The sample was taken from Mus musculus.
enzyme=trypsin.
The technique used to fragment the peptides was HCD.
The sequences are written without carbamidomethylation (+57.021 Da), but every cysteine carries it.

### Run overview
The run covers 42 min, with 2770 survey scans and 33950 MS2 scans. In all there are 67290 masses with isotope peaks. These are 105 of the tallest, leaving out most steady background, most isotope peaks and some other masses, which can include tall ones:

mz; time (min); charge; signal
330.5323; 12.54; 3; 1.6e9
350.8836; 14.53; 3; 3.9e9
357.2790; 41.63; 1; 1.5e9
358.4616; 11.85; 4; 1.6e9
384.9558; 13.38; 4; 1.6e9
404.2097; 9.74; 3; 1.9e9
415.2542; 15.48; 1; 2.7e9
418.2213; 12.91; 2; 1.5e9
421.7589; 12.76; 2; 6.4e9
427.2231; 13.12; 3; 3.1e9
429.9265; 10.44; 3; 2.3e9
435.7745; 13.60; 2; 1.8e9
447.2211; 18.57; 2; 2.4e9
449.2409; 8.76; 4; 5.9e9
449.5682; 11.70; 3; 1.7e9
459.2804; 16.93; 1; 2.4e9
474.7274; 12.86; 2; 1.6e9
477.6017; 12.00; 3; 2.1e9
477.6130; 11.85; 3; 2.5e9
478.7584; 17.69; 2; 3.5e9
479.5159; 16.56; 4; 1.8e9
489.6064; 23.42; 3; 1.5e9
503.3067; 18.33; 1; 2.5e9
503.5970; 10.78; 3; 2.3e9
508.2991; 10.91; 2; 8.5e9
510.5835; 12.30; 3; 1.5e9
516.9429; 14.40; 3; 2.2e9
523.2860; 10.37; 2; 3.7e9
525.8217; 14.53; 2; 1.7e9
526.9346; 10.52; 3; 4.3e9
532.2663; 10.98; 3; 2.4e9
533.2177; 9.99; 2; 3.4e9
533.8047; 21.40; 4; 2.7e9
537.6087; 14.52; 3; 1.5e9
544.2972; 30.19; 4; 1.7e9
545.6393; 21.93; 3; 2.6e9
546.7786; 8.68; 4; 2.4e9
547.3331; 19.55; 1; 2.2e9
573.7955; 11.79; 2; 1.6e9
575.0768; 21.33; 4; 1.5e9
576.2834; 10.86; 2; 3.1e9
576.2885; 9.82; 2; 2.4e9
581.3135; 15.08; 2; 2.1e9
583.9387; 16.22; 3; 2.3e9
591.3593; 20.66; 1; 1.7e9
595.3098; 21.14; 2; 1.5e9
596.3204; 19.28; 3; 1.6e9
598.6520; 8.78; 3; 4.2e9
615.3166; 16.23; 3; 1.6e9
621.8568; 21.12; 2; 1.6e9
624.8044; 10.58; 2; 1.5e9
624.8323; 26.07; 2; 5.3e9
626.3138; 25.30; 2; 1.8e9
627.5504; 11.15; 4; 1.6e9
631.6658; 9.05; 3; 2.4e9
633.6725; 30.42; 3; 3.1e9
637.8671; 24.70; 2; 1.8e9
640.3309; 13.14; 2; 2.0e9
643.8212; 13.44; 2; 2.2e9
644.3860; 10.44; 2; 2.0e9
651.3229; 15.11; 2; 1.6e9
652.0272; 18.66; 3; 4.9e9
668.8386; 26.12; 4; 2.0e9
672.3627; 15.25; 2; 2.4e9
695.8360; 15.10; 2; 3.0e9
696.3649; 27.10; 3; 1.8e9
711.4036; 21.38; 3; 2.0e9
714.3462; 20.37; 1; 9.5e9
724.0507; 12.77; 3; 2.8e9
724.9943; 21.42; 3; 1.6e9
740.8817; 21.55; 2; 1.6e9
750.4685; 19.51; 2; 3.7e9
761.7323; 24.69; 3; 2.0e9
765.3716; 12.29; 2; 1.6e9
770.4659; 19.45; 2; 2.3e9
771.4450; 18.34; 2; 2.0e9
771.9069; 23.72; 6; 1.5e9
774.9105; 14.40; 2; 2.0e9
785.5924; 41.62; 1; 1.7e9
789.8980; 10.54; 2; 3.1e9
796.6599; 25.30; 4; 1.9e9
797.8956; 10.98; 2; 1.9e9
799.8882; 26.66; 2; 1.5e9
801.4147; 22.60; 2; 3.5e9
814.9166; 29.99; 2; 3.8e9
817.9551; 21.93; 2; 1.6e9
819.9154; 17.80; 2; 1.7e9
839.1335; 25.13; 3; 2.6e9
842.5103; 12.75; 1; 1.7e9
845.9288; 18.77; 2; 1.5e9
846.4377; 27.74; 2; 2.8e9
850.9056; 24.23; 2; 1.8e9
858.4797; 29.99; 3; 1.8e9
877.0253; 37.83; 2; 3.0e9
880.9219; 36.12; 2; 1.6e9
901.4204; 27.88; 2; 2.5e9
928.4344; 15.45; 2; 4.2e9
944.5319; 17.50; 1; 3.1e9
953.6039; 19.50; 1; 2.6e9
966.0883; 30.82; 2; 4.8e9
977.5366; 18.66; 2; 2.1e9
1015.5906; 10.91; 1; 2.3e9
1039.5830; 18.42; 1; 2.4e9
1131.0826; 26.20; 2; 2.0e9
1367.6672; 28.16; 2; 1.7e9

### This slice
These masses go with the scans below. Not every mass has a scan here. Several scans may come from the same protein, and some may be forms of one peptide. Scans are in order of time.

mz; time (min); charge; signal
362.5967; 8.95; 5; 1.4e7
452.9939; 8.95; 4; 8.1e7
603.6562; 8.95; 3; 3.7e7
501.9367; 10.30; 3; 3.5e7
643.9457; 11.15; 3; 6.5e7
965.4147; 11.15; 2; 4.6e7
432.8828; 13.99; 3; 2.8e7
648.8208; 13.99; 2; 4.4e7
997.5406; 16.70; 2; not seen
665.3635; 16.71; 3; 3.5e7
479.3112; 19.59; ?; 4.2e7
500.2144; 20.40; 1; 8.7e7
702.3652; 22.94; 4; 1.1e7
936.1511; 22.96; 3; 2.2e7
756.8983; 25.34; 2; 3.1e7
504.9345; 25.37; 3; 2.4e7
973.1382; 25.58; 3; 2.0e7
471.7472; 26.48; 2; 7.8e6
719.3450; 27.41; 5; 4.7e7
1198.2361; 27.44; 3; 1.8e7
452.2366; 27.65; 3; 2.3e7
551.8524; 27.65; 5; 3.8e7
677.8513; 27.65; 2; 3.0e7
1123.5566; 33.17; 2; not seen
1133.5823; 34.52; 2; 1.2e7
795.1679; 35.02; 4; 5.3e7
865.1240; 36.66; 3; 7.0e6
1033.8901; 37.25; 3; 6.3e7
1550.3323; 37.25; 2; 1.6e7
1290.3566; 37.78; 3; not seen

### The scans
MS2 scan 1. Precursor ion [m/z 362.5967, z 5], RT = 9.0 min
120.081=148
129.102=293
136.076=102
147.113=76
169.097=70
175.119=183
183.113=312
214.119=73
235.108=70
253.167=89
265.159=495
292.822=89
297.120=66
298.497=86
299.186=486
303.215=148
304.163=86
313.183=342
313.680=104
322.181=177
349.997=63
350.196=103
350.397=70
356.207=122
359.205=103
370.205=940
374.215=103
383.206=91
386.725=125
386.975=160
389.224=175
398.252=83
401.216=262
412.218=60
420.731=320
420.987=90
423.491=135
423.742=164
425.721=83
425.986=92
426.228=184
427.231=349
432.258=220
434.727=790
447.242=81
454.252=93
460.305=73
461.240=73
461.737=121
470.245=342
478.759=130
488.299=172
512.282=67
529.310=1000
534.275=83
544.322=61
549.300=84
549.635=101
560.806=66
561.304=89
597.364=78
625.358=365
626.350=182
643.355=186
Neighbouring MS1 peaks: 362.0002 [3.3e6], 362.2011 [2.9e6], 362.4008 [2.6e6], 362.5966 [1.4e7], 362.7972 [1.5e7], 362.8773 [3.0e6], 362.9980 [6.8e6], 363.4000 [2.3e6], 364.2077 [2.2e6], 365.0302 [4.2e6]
Suggested sequence: LRAFHNEAQVNPERK
Est. probability: 0.99
Runners-up: -
Fragment ions: 147.11 = y1, 303.22 = y2, 432.26 = y3, 529.31 = y4, 265.16 = y4^2, 643.36 = y5, 322.18 = y5^2, 488.30 = b4, 625.36 = b5, 313.18 = b5^2, 370.21 = b6^2, 434.73 = b7^2, 470.25 = b8^2, 534.28 = b9^2, 129.10 = y1-H2O, 512.28 = y4-NH3, 427.23 = y7-NH3^2, 253.17 = b2-NH3, 425.72 = b7-H2O^2, 461.24 = b8-H2O^2, 461.74 = b8-NH3^2, 460.31 = a4, 597.36 = a5, 214.12 = int VN, 383.21 = int PER, 120.08 = Imm-F

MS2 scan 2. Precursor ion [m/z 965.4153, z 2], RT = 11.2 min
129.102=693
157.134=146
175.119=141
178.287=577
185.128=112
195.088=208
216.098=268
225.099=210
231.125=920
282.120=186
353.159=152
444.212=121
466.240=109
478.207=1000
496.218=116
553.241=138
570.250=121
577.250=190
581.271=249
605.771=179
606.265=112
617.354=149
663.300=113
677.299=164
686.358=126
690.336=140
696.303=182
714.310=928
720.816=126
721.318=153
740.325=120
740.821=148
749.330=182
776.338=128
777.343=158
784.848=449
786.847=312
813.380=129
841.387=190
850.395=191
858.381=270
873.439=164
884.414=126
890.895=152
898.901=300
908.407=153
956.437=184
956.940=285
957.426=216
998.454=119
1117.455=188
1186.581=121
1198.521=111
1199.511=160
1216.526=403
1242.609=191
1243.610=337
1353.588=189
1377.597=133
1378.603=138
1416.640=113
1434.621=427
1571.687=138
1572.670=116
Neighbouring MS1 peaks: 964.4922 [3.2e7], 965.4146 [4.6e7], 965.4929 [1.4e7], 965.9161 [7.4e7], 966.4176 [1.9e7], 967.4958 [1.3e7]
Suggested sequence: DDKHGSYENAVHSGALDD
Est. probability: 0.99
Runners-up: -
Fragment ions: 577.25 = y6, 714.31 = y7, 813.38 = y8, 884.41 = y9, 998.45 = y10, 1377.60 = y13, 1434.62 = y14, 1571.69 = y15, 850.40 = y16^2, 496.22 = b4, 553.24 = b5, 1117.46 = b10, 1216.53 = b11, 1353.59 = b12, 677.30 = b12^2, 720.82 = b13^2, 749.33 = b14^2, 784.85 = b15^2, 841.39 = b16^2, 898.90 = b17^2, 696.30 = y7-H2O, 777.34 = y15-H2O^2, 478.21 = b4-H2O, 1198.52 = b11-H2O, 1199.51 = b11-NH3, 740.33 = b14-H2O^2, 740.82 = b14-NH3^2, 776.34 = b15-NH3^2, 157.13 = int AL-CO, 185.13 = int AL, 195.09 = int HG, 216.10 = int SGA, 225.10 = int HS, 282.12 = int HGS, 353.16 = int HSGA, 721.32 = b13^2 M+1, 1378.60 = y13 M+1

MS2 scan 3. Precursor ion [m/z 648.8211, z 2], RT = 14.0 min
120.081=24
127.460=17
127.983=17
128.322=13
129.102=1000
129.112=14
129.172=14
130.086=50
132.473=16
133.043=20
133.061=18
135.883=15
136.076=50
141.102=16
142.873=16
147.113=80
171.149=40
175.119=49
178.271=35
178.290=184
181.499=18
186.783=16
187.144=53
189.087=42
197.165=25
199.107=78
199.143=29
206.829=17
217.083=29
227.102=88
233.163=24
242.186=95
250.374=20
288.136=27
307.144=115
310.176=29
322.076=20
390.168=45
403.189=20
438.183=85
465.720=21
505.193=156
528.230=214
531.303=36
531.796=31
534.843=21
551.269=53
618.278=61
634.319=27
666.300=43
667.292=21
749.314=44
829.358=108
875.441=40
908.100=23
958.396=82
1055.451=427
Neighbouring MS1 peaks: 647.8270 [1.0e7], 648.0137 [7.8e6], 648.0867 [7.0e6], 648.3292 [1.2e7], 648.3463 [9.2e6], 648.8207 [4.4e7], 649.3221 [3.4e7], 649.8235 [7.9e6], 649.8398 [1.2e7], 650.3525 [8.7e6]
Suggested sequence: LKPEYDIMCK
Est. probability: 0.99
Runners-up: -
Fragment ions: 147.11 = y1, 307.14 = y2, 438.18 = y3, 551.27 = y4, 666.30 = y5, 829.36 = y6, 958.40 = y7, 1055.45 = y8, 528.23 = y8^2, 242.19 = b2, 129.10 = y1-H2O, 130.09 = y1-NH3, 390.17 = int PEY, 505.19 = int PEYD, 618.28 = int PEYDI, 749.31 = int PEYDIM, 133.04 = Imm-C(cam), 136.08 = Imm-Y

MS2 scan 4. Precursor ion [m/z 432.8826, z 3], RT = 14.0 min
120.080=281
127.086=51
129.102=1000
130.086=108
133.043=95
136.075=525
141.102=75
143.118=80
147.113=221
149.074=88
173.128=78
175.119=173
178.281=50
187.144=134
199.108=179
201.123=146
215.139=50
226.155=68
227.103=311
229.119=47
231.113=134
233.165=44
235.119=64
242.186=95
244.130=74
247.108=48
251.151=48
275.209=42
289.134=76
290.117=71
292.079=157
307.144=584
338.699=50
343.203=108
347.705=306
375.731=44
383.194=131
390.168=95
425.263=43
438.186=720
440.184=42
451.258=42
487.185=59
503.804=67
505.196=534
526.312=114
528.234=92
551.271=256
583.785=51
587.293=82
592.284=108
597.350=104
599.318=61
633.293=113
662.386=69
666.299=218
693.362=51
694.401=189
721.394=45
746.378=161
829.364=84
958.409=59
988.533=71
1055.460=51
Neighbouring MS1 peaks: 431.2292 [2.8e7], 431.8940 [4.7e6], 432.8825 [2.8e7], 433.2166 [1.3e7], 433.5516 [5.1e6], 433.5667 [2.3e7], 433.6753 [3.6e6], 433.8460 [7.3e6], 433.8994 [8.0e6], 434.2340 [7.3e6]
The same neutral mass as scan 3, in a different charge state and at about the same time. The peaks in common include scan 3's y2, y3, y4, y5, y6, y7, y8 and y8^2.
Suggested sequence: LKPEYDIMCK
Est. probability: 0.99
Runners-up: -
Fragment ions: 147.11 = y1, 307.14 = y2, 438.19 = y3, 551.27 = y4, 666.30 = y5, 829.36 = y6, 958.41 = y7, 1055.46 = y8, 528.23 = y8^2, 592.28 = y9^2, 242.19 = b2, 746.38 = b6, 129.10 = y1-H2O, 130.09 = y1-NH3, 289.13 = y2-H2O, 290.12 = y2-NH3, 451.26 = b4-NH3, 390.17 = int PEY, 505.20 = int PEYD, 133.04 = Imm-C(cam), 136.08 = Imm-Y

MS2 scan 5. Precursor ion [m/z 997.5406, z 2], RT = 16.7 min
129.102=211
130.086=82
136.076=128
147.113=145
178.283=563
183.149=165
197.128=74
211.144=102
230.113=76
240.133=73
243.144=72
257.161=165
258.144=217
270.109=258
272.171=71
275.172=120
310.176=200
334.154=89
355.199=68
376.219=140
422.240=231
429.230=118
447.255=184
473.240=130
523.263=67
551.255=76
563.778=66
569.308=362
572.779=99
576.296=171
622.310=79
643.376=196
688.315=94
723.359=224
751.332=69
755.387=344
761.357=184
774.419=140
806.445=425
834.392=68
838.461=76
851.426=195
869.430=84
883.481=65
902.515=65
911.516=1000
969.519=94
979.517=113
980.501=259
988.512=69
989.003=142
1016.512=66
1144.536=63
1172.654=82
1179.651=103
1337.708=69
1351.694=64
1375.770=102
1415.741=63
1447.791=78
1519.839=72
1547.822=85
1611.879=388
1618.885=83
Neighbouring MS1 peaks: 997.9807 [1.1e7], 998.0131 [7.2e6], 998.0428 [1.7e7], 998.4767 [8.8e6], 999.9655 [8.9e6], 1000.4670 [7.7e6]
Suggested sequence: GDPLPVKDRIEMPVATQK
Est. probability: 0.99
Runners-up: -
Fragment ions: 147.11 = y1, 275.17 = y2, 376.22 = y3, 447.26 = y4, 643.38 = y6, 774.42 = y7, 1172.65 = y10, 1611.88 = y14, 806.45 = y14^2, 911.52 = y16^2, 270.11 = b3, 1351.69 = b12, 1547.82 = b14, 1618.89 = b15, 129.10 = y1-H2O, 130.09 = y1-NH3, 257.16 = y2-H2O, 258.14 = y2-NH3, 902.52 = y16-H2O^2

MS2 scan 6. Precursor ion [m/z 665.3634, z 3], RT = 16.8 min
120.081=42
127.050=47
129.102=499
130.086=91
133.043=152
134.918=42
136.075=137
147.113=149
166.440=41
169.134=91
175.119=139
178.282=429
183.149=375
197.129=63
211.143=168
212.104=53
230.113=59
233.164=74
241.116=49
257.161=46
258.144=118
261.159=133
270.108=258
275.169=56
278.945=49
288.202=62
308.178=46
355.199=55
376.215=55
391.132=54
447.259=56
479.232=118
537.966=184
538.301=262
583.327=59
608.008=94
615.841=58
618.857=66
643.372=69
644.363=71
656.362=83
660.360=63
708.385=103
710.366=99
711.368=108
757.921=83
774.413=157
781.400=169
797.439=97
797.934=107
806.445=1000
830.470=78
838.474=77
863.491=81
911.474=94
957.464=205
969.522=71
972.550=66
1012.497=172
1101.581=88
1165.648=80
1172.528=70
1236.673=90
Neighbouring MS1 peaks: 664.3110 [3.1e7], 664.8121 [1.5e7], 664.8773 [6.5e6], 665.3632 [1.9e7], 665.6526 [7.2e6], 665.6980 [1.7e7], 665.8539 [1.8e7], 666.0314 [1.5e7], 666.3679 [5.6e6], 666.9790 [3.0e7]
The same neutral mass as scan 5, at another charge and at about the same time. The peaks in common include scan 5's b3, y1, y2, y3, y4, y6, y7 and y14^2.
Suggested sequence: GDPLPVKDRIEMPVATQK
Est. probability: 0.99
Runners-up: -
Fragment ions: 147.11 = y1, 275.17 = y2, 376.22 = y3, 447.26 = y4, 643.37 = y6, 774.41 = y7, 708.39 = y12^2, 757.92 = y13^2, 806.45 = y14^2, 608.01 = y16^3, 270.11 = b3, 129.10 = y1-H2O, 130.09 = y1-NH3, 257.16 = y2-H2O, 258.14 = y2-NH3, 797.44 = y14-H2O^2, 797.93 = y14-NH3^2

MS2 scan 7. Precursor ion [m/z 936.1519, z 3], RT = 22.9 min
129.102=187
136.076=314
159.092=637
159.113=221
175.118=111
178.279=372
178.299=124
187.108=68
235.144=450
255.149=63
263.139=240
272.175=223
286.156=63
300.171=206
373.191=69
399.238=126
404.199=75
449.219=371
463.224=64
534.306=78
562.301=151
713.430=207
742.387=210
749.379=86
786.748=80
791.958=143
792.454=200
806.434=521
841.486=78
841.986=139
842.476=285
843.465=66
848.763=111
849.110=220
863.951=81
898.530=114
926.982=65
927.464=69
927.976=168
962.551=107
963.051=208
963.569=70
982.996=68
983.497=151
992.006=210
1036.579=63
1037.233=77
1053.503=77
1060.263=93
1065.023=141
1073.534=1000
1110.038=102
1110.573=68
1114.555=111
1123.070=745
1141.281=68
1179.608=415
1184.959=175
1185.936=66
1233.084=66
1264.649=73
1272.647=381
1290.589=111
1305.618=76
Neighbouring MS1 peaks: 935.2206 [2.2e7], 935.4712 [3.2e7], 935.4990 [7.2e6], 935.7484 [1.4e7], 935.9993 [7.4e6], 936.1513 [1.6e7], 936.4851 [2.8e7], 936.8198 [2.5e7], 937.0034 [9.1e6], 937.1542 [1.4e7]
Suggested sequence: YVWLVYQQDKPLRCDEPILTNR
Est. probability: 0.99
Runners-up: -
Fragment ions: 175.12 = y1, 713.43 = y6, 842.48 = y7, 742.39 = y12^2, 806.43 = y13^2, 863.95 = y14^2, 927.98 = y15^2, 992.01 = y16^2, 1073.53 = y17^2, 1123.07 = y18^2, 1179.61 = y19^2, 786.75 = y19^3, 1272.65 = y20^2, 263.14 = b2, 449.22 = b3, 562.30 = b4, 983.00 = b15^2, 983.50 = y16-NH3^2, 1065.02 = y17-NH3^2, 1114.56 = y18-NH3^2, 235.14 = a2, 534.31 = a4, 272.18 = int WL-CO, 286.16 = int VW, 300.17 = int WL, 399.24 = int VWL, 136.08 = Imm-Y, 159.09 = Imm-W

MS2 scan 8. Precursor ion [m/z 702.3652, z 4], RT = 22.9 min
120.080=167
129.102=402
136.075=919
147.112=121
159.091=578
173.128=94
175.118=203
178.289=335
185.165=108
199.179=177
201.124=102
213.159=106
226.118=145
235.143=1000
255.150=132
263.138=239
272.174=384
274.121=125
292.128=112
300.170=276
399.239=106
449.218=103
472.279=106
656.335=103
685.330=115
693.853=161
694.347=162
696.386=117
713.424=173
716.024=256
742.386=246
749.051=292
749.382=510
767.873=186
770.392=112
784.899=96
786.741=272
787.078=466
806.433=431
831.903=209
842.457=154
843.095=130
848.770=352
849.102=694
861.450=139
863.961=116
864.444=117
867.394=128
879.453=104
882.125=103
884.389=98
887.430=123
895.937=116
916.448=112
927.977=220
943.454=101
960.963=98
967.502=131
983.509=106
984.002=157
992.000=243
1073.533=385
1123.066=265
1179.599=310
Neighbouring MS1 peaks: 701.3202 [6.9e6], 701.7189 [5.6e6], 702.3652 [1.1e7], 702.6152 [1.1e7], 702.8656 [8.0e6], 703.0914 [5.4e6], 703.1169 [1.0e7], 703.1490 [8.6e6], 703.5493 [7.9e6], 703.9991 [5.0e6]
Same neutral mass as scan 7, in a different charge state and at about the same time. Shared peaks include that scan's y12^2, y13^2, y15^2, y16^2, y17^2, y18^2, y19^2 and y19^3.
Suggested sequence: YVWLVYQQDKPLRCDEPILTNR
Est. probability: 0.99
Runners-up: -
Fragment ions: 175.12 = y1, 713.42 = y6, 842.46 = y7, 693.85 = y11^2, 742.39 = y12^2, 806.43 = y13^2, 927.98 = y15^2, 992.00 = y16^2, 1073.53 = y17^2, 716.02 = y17^3, 1123.07 = y18^2, 749.05 = y18^3, 1179.60 = y19^2, 786.74 = y19^3, 848.77 = y20^3, 263.14 = b2, 449.22 = b3, 916.45 = b14-H2O^2, 235.14 = a2, 185.17 = int LV-CO, 213.16 = int LV, 272.17 = int WL-CO, 292.13 = int YQ, 300.17 = int WL, 399.24 = int VWL, 136.08 = Imm-Y, 159.09 = Imm-W, 749.38 = y18^3 M+1, 787.08 = y19^3 M+1, 849.10 = y20^3 M+1

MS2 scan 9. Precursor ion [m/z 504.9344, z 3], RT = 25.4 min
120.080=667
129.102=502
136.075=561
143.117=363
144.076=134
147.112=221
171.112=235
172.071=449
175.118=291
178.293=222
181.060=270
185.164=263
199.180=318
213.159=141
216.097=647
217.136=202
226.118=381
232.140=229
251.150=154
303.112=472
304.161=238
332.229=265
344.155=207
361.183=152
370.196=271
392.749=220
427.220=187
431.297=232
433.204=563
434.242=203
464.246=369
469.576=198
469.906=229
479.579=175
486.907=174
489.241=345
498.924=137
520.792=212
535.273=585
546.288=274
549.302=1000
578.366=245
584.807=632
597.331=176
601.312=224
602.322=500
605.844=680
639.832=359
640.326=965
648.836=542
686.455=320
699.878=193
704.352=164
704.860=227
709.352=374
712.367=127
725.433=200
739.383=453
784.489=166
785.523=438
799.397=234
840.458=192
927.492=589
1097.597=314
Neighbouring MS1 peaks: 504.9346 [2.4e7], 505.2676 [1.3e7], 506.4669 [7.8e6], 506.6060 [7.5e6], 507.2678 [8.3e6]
Suggested sequence: NGMIGLSDFFVGKK
Est. probability: 0.99
Runners-up: -
Fragment ions: 147.11 = y1, 332.23 = y3, 431.30 = y4, 578.37 = y5, 725.43 = y6, 840.46 = y7, 927.49 = y8, 464.25 = y8^2, 520.79 = y9^2, 1097.60 = y10, 549.30 = y10^2, 605.84 = y11^2, 699.88 = y13^2, 172.07 = b2, 303.11 = b3, 129.10 = y1-H2O, 597.33 = y11-NH3^2, 144.08 = a2, 120.08 = Imm-F

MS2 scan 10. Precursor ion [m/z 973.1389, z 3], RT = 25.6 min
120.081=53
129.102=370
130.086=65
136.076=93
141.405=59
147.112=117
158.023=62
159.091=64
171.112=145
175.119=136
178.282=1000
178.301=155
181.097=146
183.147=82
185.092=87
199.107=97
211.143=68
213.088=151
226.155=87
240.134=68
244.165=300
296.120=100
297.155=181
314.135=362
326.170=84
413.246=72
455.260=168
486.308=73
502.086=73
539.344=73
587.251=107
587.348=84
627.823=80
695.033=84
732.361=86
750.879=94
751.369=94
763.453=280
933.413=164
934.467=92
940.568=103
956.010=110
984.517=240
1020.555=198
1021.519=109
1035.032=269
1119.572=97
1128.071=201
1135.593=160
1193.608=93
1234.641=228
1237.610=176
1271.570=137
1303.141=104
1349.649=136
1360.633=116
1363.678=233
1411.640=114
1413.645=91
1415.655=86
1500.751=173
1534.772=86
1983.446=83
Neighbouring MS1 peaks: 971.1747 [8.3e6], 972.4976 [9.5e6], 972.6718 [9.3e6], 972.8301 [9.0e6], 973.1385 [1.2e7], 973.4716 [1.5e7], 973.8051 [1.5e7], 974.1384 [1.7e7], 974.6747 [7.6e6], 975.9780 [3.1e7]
Suggested sequence: PTDMSMWTGPLSLHEVDEQPQHLLR
Est. probability: 0.99
Runners-up: -
Fragment ions: 175.12 = y1, 763.45 = y6, 1020.56 = y8, 1135.59 = y9, 1234.64 = y10, 1363.68 = y11, 1500.75 = y12, 750.88 = y12^2, 956.01 = y16^2, 984.52 = y17^2, 1035.03 = y18^2, 1128.07 = y19^2, 1193.61 = y20^2, 199.11 = b2, 314.14 = b3, 1119.57 = y19-NH3^2, 181.10 = b2-H2O, 296.12 = b3-H2O, 171.11 = a2, 159.09 = Imm-W

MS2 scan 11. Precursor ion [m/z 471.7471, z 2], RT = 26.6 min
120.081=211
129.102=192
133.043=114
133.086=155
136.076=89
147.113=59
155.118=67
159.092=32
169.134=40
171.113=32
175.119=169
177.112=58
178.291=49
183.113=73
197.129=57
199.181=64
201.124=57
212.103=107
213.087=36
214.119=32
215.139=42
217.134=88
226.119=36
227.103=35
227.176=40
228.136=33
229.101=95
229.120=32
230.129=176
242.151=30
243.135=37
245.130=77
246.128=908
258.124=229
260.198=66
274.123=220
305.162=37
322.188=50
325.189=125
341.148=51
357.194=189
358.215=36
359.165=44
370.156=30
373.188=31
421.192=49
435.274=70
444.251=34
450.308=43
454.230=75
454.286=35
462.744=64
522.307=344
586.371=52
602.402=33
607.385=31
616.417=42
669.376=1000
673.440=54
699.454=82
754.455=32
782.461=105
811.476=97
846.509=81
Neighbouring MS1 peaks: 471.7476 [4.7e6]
Suggested sequence: CLFSLFR
Est. probability: 0.99
Runners-up: -
Fragment ions: 175.12 = y1, 322.19 = y2, 435.27 = y3, 522.31 = y4, 669.38 = y5, 782.46 = y6, 274.12 = b2, 421.19 = b3, 305.16 = y2-NH3, 133.04 = a1, 246.13 = a2, 462.74 = prec-H2O^2, 183.11 = int SL-H2O, 201.12 = int SL, 120.08 = Imm-F

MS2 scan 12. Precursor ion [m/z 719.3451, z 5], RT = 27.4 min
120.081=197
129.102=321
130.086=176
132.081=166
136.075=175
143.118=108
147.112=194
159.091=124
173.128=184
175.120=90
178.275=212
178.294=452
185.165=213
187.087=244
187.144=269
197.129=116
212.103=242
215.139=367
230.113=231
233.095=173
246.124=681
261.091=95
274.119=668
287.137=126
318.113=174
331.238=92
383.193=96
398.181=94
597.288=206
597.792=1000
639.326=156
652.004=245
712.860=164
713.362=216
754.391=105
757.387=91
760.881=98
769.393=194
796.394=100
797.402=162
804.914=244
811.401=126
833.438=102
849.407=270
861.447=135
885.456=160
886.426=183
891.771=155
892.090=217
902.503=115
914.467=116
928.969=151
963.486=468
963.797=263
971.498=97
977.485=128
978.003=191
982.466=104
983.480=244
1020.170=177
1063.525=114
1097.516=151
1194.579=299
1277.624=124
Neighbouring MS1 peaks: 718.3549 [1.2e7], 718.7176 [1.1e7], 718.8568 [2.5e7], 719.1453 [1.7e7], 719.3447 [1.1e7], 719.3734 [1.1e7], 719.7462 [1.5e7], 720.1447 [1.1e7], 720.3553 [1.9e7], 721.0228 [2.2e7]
Suggested sequence: SWMEGLTLQDYSEHCKHNESVVKEMLELAK selected as M+1
Est. probability: 0.80
Runners-up: -
Fragment ions: 147.11 = y1, 331.24 = y3, 833.44 = y7, 849.41 = y21^3, 892.09 = y22^3, 1020.17 = y26^3, 274.12 = b2, 129.10 = y1-H2O, 130.09 = y1-NH3, 804.91 = y14-H2O^2, 246.12 = a2, 318.11 = int MEG, 136.08 = Imm-Y, 159.09 = Imm-W

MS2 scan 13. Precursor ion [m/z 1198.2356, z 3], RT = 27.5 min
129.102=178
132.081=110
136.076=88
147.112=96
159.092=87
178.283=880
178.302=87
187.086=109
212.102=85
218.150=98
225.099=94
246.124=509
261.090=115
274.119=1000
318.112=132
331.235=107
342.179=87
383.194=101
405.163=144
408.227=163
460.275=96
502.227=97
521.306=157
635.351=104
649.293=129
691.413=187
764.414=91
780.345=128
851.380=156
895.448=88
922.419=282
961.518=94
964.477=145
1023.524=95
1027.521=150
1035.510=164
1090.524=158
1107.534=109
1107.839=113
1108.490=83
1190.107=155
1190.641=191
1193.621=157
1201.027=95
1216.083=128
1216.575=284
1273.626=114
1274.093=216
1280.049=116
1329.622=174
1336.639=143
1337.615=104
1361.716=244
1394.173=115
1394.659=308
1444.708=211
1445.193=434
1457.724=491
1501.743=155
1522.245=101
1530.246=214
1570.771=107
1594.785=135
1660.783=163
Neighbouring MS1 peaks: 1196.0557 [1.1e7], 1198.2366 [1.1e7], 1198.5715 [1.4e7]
Suggested sequence: SWMEGLTLQDYSEHCKHN[Deamidated]ESVVKEMLELAK
Est. probability: 0.85
Runners-up: -
Fragment ions: 147.11 = y1, 218.15 = y2, 331.24 = y3, 460.28 = y4, 1216.58 = y20^2, 1274.09 = y21^2, 1394.66 = y23^2, 1445.19 = y24^2, 1501.74 = y25^2, 1530.25 = y26^2, 1594.79 = y27^2, 274.12 = b2, 405.16 = b3, 129.10 = y1-H2O, 408.23 = y7-H2O^2, 1329.62 = y22-NH3^2, 246.12 = a2, 318.11 = int MEG, 136.08 = Imm-Y, 159.09 = Imm-W

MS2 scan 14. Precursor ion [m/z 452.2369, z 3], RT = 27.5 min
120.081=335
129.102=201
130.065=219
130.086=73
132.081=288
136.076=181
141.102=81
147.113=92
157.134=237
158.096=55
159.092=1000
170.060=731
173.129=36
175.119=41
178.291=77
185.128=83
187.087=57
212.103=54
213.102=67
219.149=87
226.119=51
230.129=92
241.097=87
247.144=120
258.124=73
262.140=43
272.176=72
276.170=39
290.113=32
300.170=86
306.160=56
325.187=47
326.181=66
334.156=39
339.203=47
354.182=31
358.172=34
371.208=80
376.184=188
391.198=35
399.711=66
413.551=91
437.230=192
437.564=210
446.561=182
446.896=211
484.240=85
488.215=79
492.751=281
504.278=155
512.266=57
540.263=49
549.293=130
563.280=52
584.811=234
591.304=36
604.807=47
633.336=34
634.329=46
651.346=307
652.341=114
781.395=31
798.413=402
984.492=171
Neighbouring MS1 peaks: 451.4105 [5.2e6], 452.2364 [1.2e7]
Suggested sequence: WALWFFKNDK
Est. probability: 0.99
Runners-up: -
Fragment ions: 147.11 = y1, 262.14 = y2, 376.18 = y3, 504.28 = y4, 651.35 = y5, 798.41 = y6, 399.71 = y6^2, 984.49 = y7, 492.75 = y7^2, 549.29 = y8^2, 584.81 = y9^2, 258.12 = b2, 371.21 = b3, 129.10 = y1-H2O, 130.09 = y1-NH3, 358.17 = y3-H2O, 633.34 = y5-H2O, 781.40 = y6-NH3, 391.20 = y6-NH3^2, 484.24 = y7-NH3^2, 230.13 = a2, 446.56 = prec-NH3^3, 157.13 = int AL-CO, 185.13 = int AL, 272.18 = int LW-CO, 276.17 = int FK, 300.17 = int LW, 306.16 = int WF-CO, 334.16 = int WF, 120.08 = Imm-F, 159.09 = Imm-W, 446.90 = prec-NH3^3 M+1

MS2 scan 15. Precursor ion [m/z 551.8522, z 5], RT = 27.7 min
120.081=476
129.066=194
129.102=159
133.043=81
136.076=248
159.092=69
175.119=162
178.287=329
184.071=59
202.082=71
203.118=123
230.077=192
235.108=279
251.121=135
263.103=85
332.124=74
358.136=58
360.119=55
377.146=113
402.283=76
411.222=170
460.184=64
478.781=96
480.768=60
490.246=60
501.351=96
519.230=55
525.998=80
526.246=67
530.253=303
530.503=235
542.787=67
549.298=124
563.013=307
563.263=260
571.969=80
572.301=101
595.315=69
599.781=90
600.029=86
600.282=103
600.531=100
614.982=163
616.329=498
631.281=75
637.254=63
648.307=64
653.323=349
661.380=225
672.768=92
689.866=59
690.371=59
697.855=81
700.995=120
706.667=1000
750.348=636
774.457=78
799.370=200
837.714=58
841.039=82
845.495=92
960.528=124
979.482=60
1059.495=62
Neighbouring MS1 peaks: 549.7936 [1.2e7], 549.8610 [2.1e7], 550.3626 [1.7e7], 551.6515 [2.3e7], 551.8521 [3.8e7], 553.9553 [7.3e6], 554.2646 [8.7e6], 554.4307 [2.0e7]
Suggested sequence: GANDFMCDEMERSLHDALCVVKR selected as M+2
Est. probability: 0.99
Runners-up: -
Fragment ions: 175.12 = y1, 402.28 = y3, 501.35 = y4, 661.38 = y5, 845.50 = y7, 960.53 = y8, 480.77 = y8^2, 549.30 = y9^2, 571.97 = y14^3, 614.98 = y15^3, 979.48 = y16^2, 653.32 = y16^3, 1059.50 = y17^2, 706.67 = y17^3, 750.35 = y18^3, 799.37 = y19^3, 837.71 = y20^3, 129.07 = b2, 358.14 = b4, 202.08 = int ND-CO, 230.08 = int ND, 235.11 = int DF-CO, 263.10 = int DF, 377.15 = int NDF, 460.18 = int DALC, 120.08 = Imm-F, 133.04 = Imm-C(cam), 572.30 = y14^3 M+1

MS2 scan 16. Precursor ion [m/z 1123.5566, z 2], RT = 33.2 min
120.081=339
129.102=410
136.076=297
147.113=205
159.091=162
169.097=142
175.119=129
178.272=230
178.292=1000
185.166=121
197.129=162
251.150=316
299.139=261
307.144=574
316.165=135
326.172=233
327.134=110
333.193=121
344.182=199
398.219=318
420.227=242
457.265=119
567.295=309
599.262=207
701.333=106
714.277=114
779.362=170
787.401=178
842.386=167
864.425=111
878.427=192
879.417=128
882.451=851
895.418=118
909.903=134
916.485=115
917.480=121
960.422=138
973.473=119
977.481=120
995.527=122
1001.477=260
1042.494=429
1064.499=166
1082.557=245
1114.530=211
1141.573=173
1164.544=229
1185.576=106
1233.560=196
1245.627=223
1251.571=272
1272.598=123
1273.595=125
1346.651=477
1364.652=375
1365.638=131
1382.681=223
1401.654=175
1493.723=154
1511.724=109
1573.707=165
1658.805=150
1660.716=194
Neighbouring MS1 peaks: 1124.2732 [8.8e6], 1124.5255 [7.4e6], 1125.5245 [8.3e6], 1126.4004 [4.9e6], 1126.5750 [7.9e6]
Suggested sequence: LTELMFEHYSIPAFFLCK
Est. probability: 0.99
Runners-up: -
Fragment ions: 147.11 = y1, 307.14 = y2, 420.23 = y3, 567.30 = y4, 882.45 = y7, 995.53 = y8, 1082.56 = y9, 1245.63 = y10, 1382.68 = y11, 1511.72 = y12, 1658.81 = y13, 895.42 = y14^2, 344.18 = b3, 457.27 = b4, 864.43 = b7, 1001.48 = b8, 1164.54 = b9, 1251.57 = b10, 1364.65 = b11, 129.10 = y1-H2O, 1493.72 = y12-H2O, 197.13 = b2-H2O, 326.17 = b3-H2O, 1233.56 = b10-H2O, 1346.65 = b11-H2O, 973.47 = a8, 1114.53 = prec-H2O^2, 169.10 = int PA, 316.17 = int PAF, 120.08 = Imm-F, 136.08 = Imm-Y

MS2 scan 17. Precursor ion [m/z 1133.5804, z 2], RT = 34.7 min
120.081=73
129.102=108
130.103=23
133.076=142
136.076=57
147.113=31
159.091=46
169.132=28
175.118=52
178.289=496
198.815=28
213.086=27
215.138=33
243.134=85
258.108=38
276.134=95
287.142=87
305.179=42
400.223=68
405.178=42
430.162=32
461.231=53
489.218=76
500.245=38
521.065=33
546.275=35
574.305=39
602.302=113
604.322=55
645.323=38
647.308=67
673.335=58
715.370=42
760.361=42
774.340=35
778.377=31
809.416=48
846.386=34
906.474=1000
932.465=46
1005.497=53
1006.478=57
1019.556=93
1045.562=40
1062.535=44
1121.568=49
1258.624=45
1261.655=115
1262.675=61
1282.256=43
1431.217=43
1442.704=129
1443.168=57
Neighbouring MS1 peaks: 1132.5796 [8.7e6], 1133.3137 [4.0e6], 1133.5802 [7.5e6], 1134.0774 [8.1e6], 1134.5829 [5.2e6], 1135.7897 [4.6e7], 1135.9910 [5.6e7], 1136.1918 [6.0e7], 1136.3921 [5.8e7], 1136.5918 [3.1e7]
Suggested sequence: ELFQEMNIELIPPYMIASK
Est. probability: 0.90
Runners-up: -
Fragment ions: 147.11 = y1, 305.18 = y3, 809.42 = y7, 906.47 = y8, 1019.56 = y9, 243.13 = b2, 647.31 = b5, 129.10 = y1-H2O, 500.25 = b4-H2O, 215.14 = a2, 405.18 = int FQE, 489.22 = int PPYM, 602.30 = int PPYMI, 673.34 = int PPYMIA, 120.08 = Imm-F, 136.08 = Imm-Y

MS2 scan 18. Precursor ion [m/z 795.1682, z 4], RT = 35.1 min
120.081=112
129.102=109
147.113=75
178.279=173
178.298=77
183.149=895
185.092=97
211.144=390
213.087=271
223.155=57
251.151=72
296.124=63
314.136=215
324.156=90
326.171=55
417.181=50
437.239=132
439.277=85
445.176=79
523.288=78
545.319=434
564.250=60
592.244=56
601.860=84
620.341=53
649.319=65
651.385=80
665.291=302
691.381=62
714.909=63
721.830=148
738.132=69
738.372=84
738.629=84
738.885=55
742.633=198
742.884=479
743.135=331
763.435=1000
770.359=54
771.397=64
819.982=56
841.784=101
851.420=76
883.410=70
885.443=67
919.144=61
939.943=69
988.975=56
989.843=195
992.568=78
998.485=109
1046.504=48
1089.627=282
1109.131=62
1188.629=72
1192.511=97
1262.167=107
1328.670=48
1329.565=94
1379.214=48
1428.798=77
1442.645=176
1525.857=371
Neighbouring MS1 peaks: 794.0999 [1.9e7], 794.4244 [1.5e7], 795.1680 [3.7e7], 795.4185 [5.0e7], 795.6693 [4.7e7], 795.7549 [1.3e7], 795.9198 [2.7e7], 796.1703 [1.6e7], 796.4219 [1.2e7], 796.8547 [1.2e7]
Suggested sequence: PLPDTMFCAQQIHIPPELPDILKQFTK
Est. probability: 0.99
Runners-up: -
Fragment ions: 147.11 = y1, 523.29 = y4, 651.39 = y5, 439.28 = y7^2, 992.57 = y8, 1089.63 = y9, 545.32 = y9^2, 601.86 = y10^2, 1428.80 = y12, 714.91 = y12^2, 1525.86 = y13, 763.44 = y13^2, 819.98 = y14^2, 1188.63 = y20^2, 1262.17 = y21^2, 841.78 = y21^3, 919.14 = y23^3, 989.84 = y25^3, 742.63 = y25^4, 211.14 = b2, 770.36 = b13^2, 129.10 = y1-H2O, 183.15 = a2, 185.09 = int PD-CO, 213.09 = int PD, 223.16 = int IH-CO, 251.15 = int IH, 296.12 = int PDT-H2O, 314.14 = int PDT, 324.16 = int PPE, 326.17 = int LPD, 437.24 = int IPPE, 445.18 = int PDTM, 592.24 = int PDTMF, 649.32 = int PPELPD, 120.08 = Imm-F, 742.88 = y25^4 M+1, 743.14 = y25^4 M+2

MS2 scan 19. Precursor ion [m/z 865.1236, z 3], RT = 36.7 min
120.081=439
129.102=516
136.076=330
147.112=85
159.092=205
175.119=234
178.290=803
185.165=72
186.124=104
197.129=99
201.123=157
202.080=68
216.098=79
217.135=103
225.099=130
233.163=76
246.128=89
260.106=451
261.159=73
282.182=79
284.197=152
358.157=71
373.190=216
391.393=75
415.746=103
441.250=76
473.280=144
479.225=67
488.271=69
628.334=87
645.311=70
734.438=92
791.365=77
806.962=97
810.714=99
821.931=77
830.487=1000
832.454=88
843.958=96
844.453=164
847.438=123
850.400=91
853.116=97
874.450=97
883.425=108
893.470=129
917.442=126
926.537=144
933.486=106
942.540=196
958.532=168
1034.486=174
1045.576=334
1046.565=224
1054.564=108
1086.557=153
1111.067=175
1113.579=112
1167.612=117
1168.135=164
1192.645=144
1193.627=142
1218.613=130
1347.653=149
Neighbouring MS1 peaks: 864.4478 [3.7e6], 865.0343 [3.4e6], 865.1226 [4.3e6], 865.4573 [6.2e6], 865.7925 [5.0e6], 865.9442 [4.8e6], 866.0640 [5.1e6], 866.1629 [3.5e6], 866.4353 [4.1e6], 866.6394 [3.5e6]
Suggested sequence: VCIIDEIGKMELFSQPFIQAVR
Est. probability: 0.90
Runners-up: -
Fragment ions: 175.12 = y1, 473.28 = y4, 830.49 = y7, 415.75 = y7^2, 958.53 = y8, 1045.58 = y9, 1192.65 = y10, 1167.61 = y20^2, 260.11 = b2, 373.19 = b3, 358.16 = int IDE, 120.08 = Imm-F

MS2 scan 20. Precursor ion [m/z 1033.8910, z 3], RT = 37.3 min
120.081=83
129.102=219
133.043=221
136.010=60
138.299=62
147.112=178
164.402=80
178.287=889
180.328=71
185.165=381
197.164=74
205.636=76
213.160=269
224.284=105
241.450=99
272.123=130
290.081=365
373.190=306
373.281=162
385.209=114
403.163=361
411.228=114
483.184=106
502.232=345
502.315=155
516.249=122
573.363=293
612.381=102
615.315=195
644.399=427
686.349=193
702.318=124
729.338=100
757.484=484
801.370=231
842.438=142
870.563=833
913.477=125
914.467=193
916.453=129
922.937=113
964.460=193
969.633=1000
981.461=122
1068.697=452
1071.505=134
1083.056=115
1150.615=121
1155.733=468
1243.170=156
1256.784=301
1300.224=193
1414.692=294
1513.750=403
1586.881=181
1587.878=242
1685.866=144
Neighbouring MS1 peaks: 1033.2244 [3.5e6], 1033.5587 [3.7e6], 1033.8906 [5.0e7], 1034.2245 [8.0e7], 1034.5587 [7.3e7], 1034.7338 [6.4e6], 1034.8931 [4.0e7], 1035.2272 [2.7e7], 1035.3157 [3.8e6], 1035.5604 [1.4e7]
Suggested sequence: VLCELADLQDKEVGDGTTSVVIIAAELLK
Est. probability: 0.99
Runners-up: -
Fragment ions: 147.11 = y1, 373.28 = y3, 502.32 = y4, 573.36 = y5, 644.40 = y6, 757.48 = y7, 870.56 = y8, 969.63 = y9, 1068.70 = y10, 1155.73 = y11, 1256.78 = y12, 1586.88 = y16, 1243.17 = y24^2, 213.16 = b2, 373.19 = b3, 502.23 = b4, 615.32 = b5, 686.35 = b6, 801.37 = b7, 914.47 = b8, 1414.69 = b12, 1513.75 = b13, 129.10 = y1-H2O, 964.46 = b18-NH3^2, 185.17 = a2, 272.12 = int VGD, 290.08 = int CE, 385.21 = int IAAE, 403.16 = int LCE, 516.25 = int LCEL, 133.04 = Imm-C(cam), 1587.88 = y16 M+1

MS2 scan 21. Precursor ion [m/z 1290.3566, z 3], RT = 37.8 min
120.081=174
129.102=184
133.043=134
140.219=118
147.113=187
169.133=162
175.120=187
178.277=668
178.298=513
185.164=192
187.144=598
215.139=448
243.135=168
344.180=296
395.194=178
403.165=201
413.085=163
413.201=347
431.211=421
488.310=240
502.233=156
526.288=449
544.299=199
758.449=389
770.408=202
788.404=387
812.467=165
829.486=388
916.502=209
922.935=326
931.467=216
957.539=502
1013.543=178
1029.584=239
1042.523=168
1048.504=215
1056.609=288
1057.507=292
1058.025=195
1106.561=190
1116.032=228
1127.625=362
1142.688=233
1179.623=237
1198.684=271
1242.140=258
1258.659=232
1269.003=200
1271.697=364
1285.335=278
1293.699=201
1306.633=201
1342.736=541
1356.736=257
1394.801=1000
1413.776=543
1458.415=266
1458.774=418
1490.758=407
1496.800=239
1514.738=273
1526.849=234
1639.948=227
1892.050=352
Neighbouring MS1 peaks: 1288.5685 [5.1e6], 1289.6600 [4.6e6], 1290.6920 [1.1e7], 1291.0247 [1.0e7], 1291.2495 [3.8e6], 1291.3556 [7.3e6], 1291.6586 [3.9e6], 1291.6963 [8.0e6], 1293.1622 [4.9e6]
Relative to scan 20, this peptide measures about 769.40 Da heavier. Recurring here: scan 20's b4 and y1. Shifted by that mass: that scan's y3 to 1142.69 (y10 here), y4 to 1271.70 (y11 here), y5 to 1342.74 (y12 here), y6 to 1413.78 (y13 here), y7 to 1526.85 (y14 here).
Suggested sequence: VLCELADLQDKEVGDGTTSVVIIAAELLKNADELVK
Est. probability: 0.90
Runners-up: -
Fragment ions: 147.11 = y1, 488.31 = y4, 788.40 = y7, 916.50 = y8, 1029.58 = y9, 1142.69 = y10, 1271.70 = y11, 1342.74 = y12, 1413.78 = y13, 1526.85 = y14, 1639.95 = y15, 1356.74 = y26^2, 502.23 = b4, 1042.52 = b9, 129.10 = y1-H2O, 770.41 = y7-H2O, 1057.51 = b20-NH3^2, 1106.56 = b21-H2O^2, 185.16 = a2, 133.04 = Imm-C(cam)

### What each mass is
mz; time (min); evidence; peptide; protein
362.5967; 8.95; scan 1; LRAFHNEAQVNPERK; Tcp1
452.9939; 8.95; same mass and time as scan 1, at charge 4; LRAFHNEAQVNPERK; Tcp1
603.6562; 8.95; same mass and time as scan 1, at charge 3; LRAFHNEAQVNPERK; Tcp1
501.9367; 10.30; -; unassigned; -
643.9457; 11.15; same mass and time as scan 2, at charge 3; DDKHGSYENAVHSGALDD; Tcp1
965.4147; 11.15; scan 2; DDKHGSYENAVHSGALDD; Tcp1
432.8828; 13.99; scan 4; LKPEYDIMCK; Ola1
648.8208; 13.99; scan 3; LKPEYDIMCK; Ola1
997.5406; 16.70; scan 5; GDPLPVKDRIEMPVATQK; Ropn1l
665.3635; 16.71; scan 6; GDPLPVKDRIEMPVATQK; Ropn1l
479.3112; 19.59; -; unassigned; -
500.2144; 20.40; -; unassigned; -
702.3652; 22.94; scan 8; YVWLVYQQDKPLRCDEPILTNR; Pbp2
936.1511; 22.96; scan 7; YVWLVYQQDKPLRCDEPILTNR; Pbp2
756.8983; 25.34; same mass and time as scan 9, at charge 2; NGMIGLSDFFVGKK; Ropn1l
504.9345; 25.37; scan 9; NGMIGLSDFFVGKK; Ropn1l
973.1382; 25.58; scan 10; PTDMSMWTGPLSLHEVDEQPQHLLR; Pbp2
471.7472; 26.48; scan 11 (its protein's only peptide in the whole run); CLFSLFR; Cfap70 (rests on one peptide)
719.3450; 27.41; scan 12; SWMEGLTLQDYSEHCKHNESVVKEMLELAK selected as M+1 (uncertain); Psmd14, if the peptide is right
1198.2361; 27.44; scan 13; SWMEGLTLQDYSEHCKHN[Deamidated]ESVVKEMLELAK; Psmd14
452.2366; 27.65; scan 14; WALWFFKNDK; Eif4e
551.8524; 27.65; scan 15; GANDFMCDEMERSLHDALCVVKR selected as M+2; Tcp1
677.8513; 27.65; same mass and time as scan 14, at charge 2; WALWFFKNDK; Eif4e
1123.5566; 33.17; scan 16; LTELMFEHYSIPAFFLCK; Actl6a
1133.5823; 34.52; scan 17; ELFQEMNIELIPPYMIASK; Actl6a
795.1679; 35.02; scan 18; PLPDTMFCAQQIHIPPELPDILKQFTK; Ropn1l
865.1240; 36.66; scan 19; VCIIDEIGKMELFSQPFIQAVR; Ntpcr
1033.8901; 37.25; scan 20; VLCELADLQDKEVGDGTTSVVIIAAELLK; Tcp1
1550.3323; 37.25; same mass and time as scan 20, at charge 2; VLCELADLQDKEVGDGTTSVVIIAAELLK; Tcp1
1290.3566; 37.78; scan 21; VLCELADLQDKEVGDGTTSVVIIAAELLKNADELVK; Tcp1

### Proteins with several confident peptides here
- Scans 1, 2, 15, 20 and 21: 5 peptides of T-complex protein 1 subunit alpha (Tcp1, P11983). These scans cover residues 74-109, 379-401, 467-481 and 539-556 of its 556 residues.
- Scans 5, 6, 9 and 18: 3 peptides of Ropporin-1-like protein (Ropn1l, Q9EQ00). These scans cover residues 2-28, 52-69 and 203-216 of its 218 residues.
- Scans 7, 8 and 10: 2 peptides of Phosphatidylethanolamine-binding protein 2 (Pbp2, Q8VIN1). These scans cover residues 2-26 and 120-141 of its 187 residues.
- Scans 16 and 17: 2 peptides of Actin-like protein 6A (Actl6a, Q9Z2N8). These scans cover residues 136-153 and 208-226 of its 429 residues.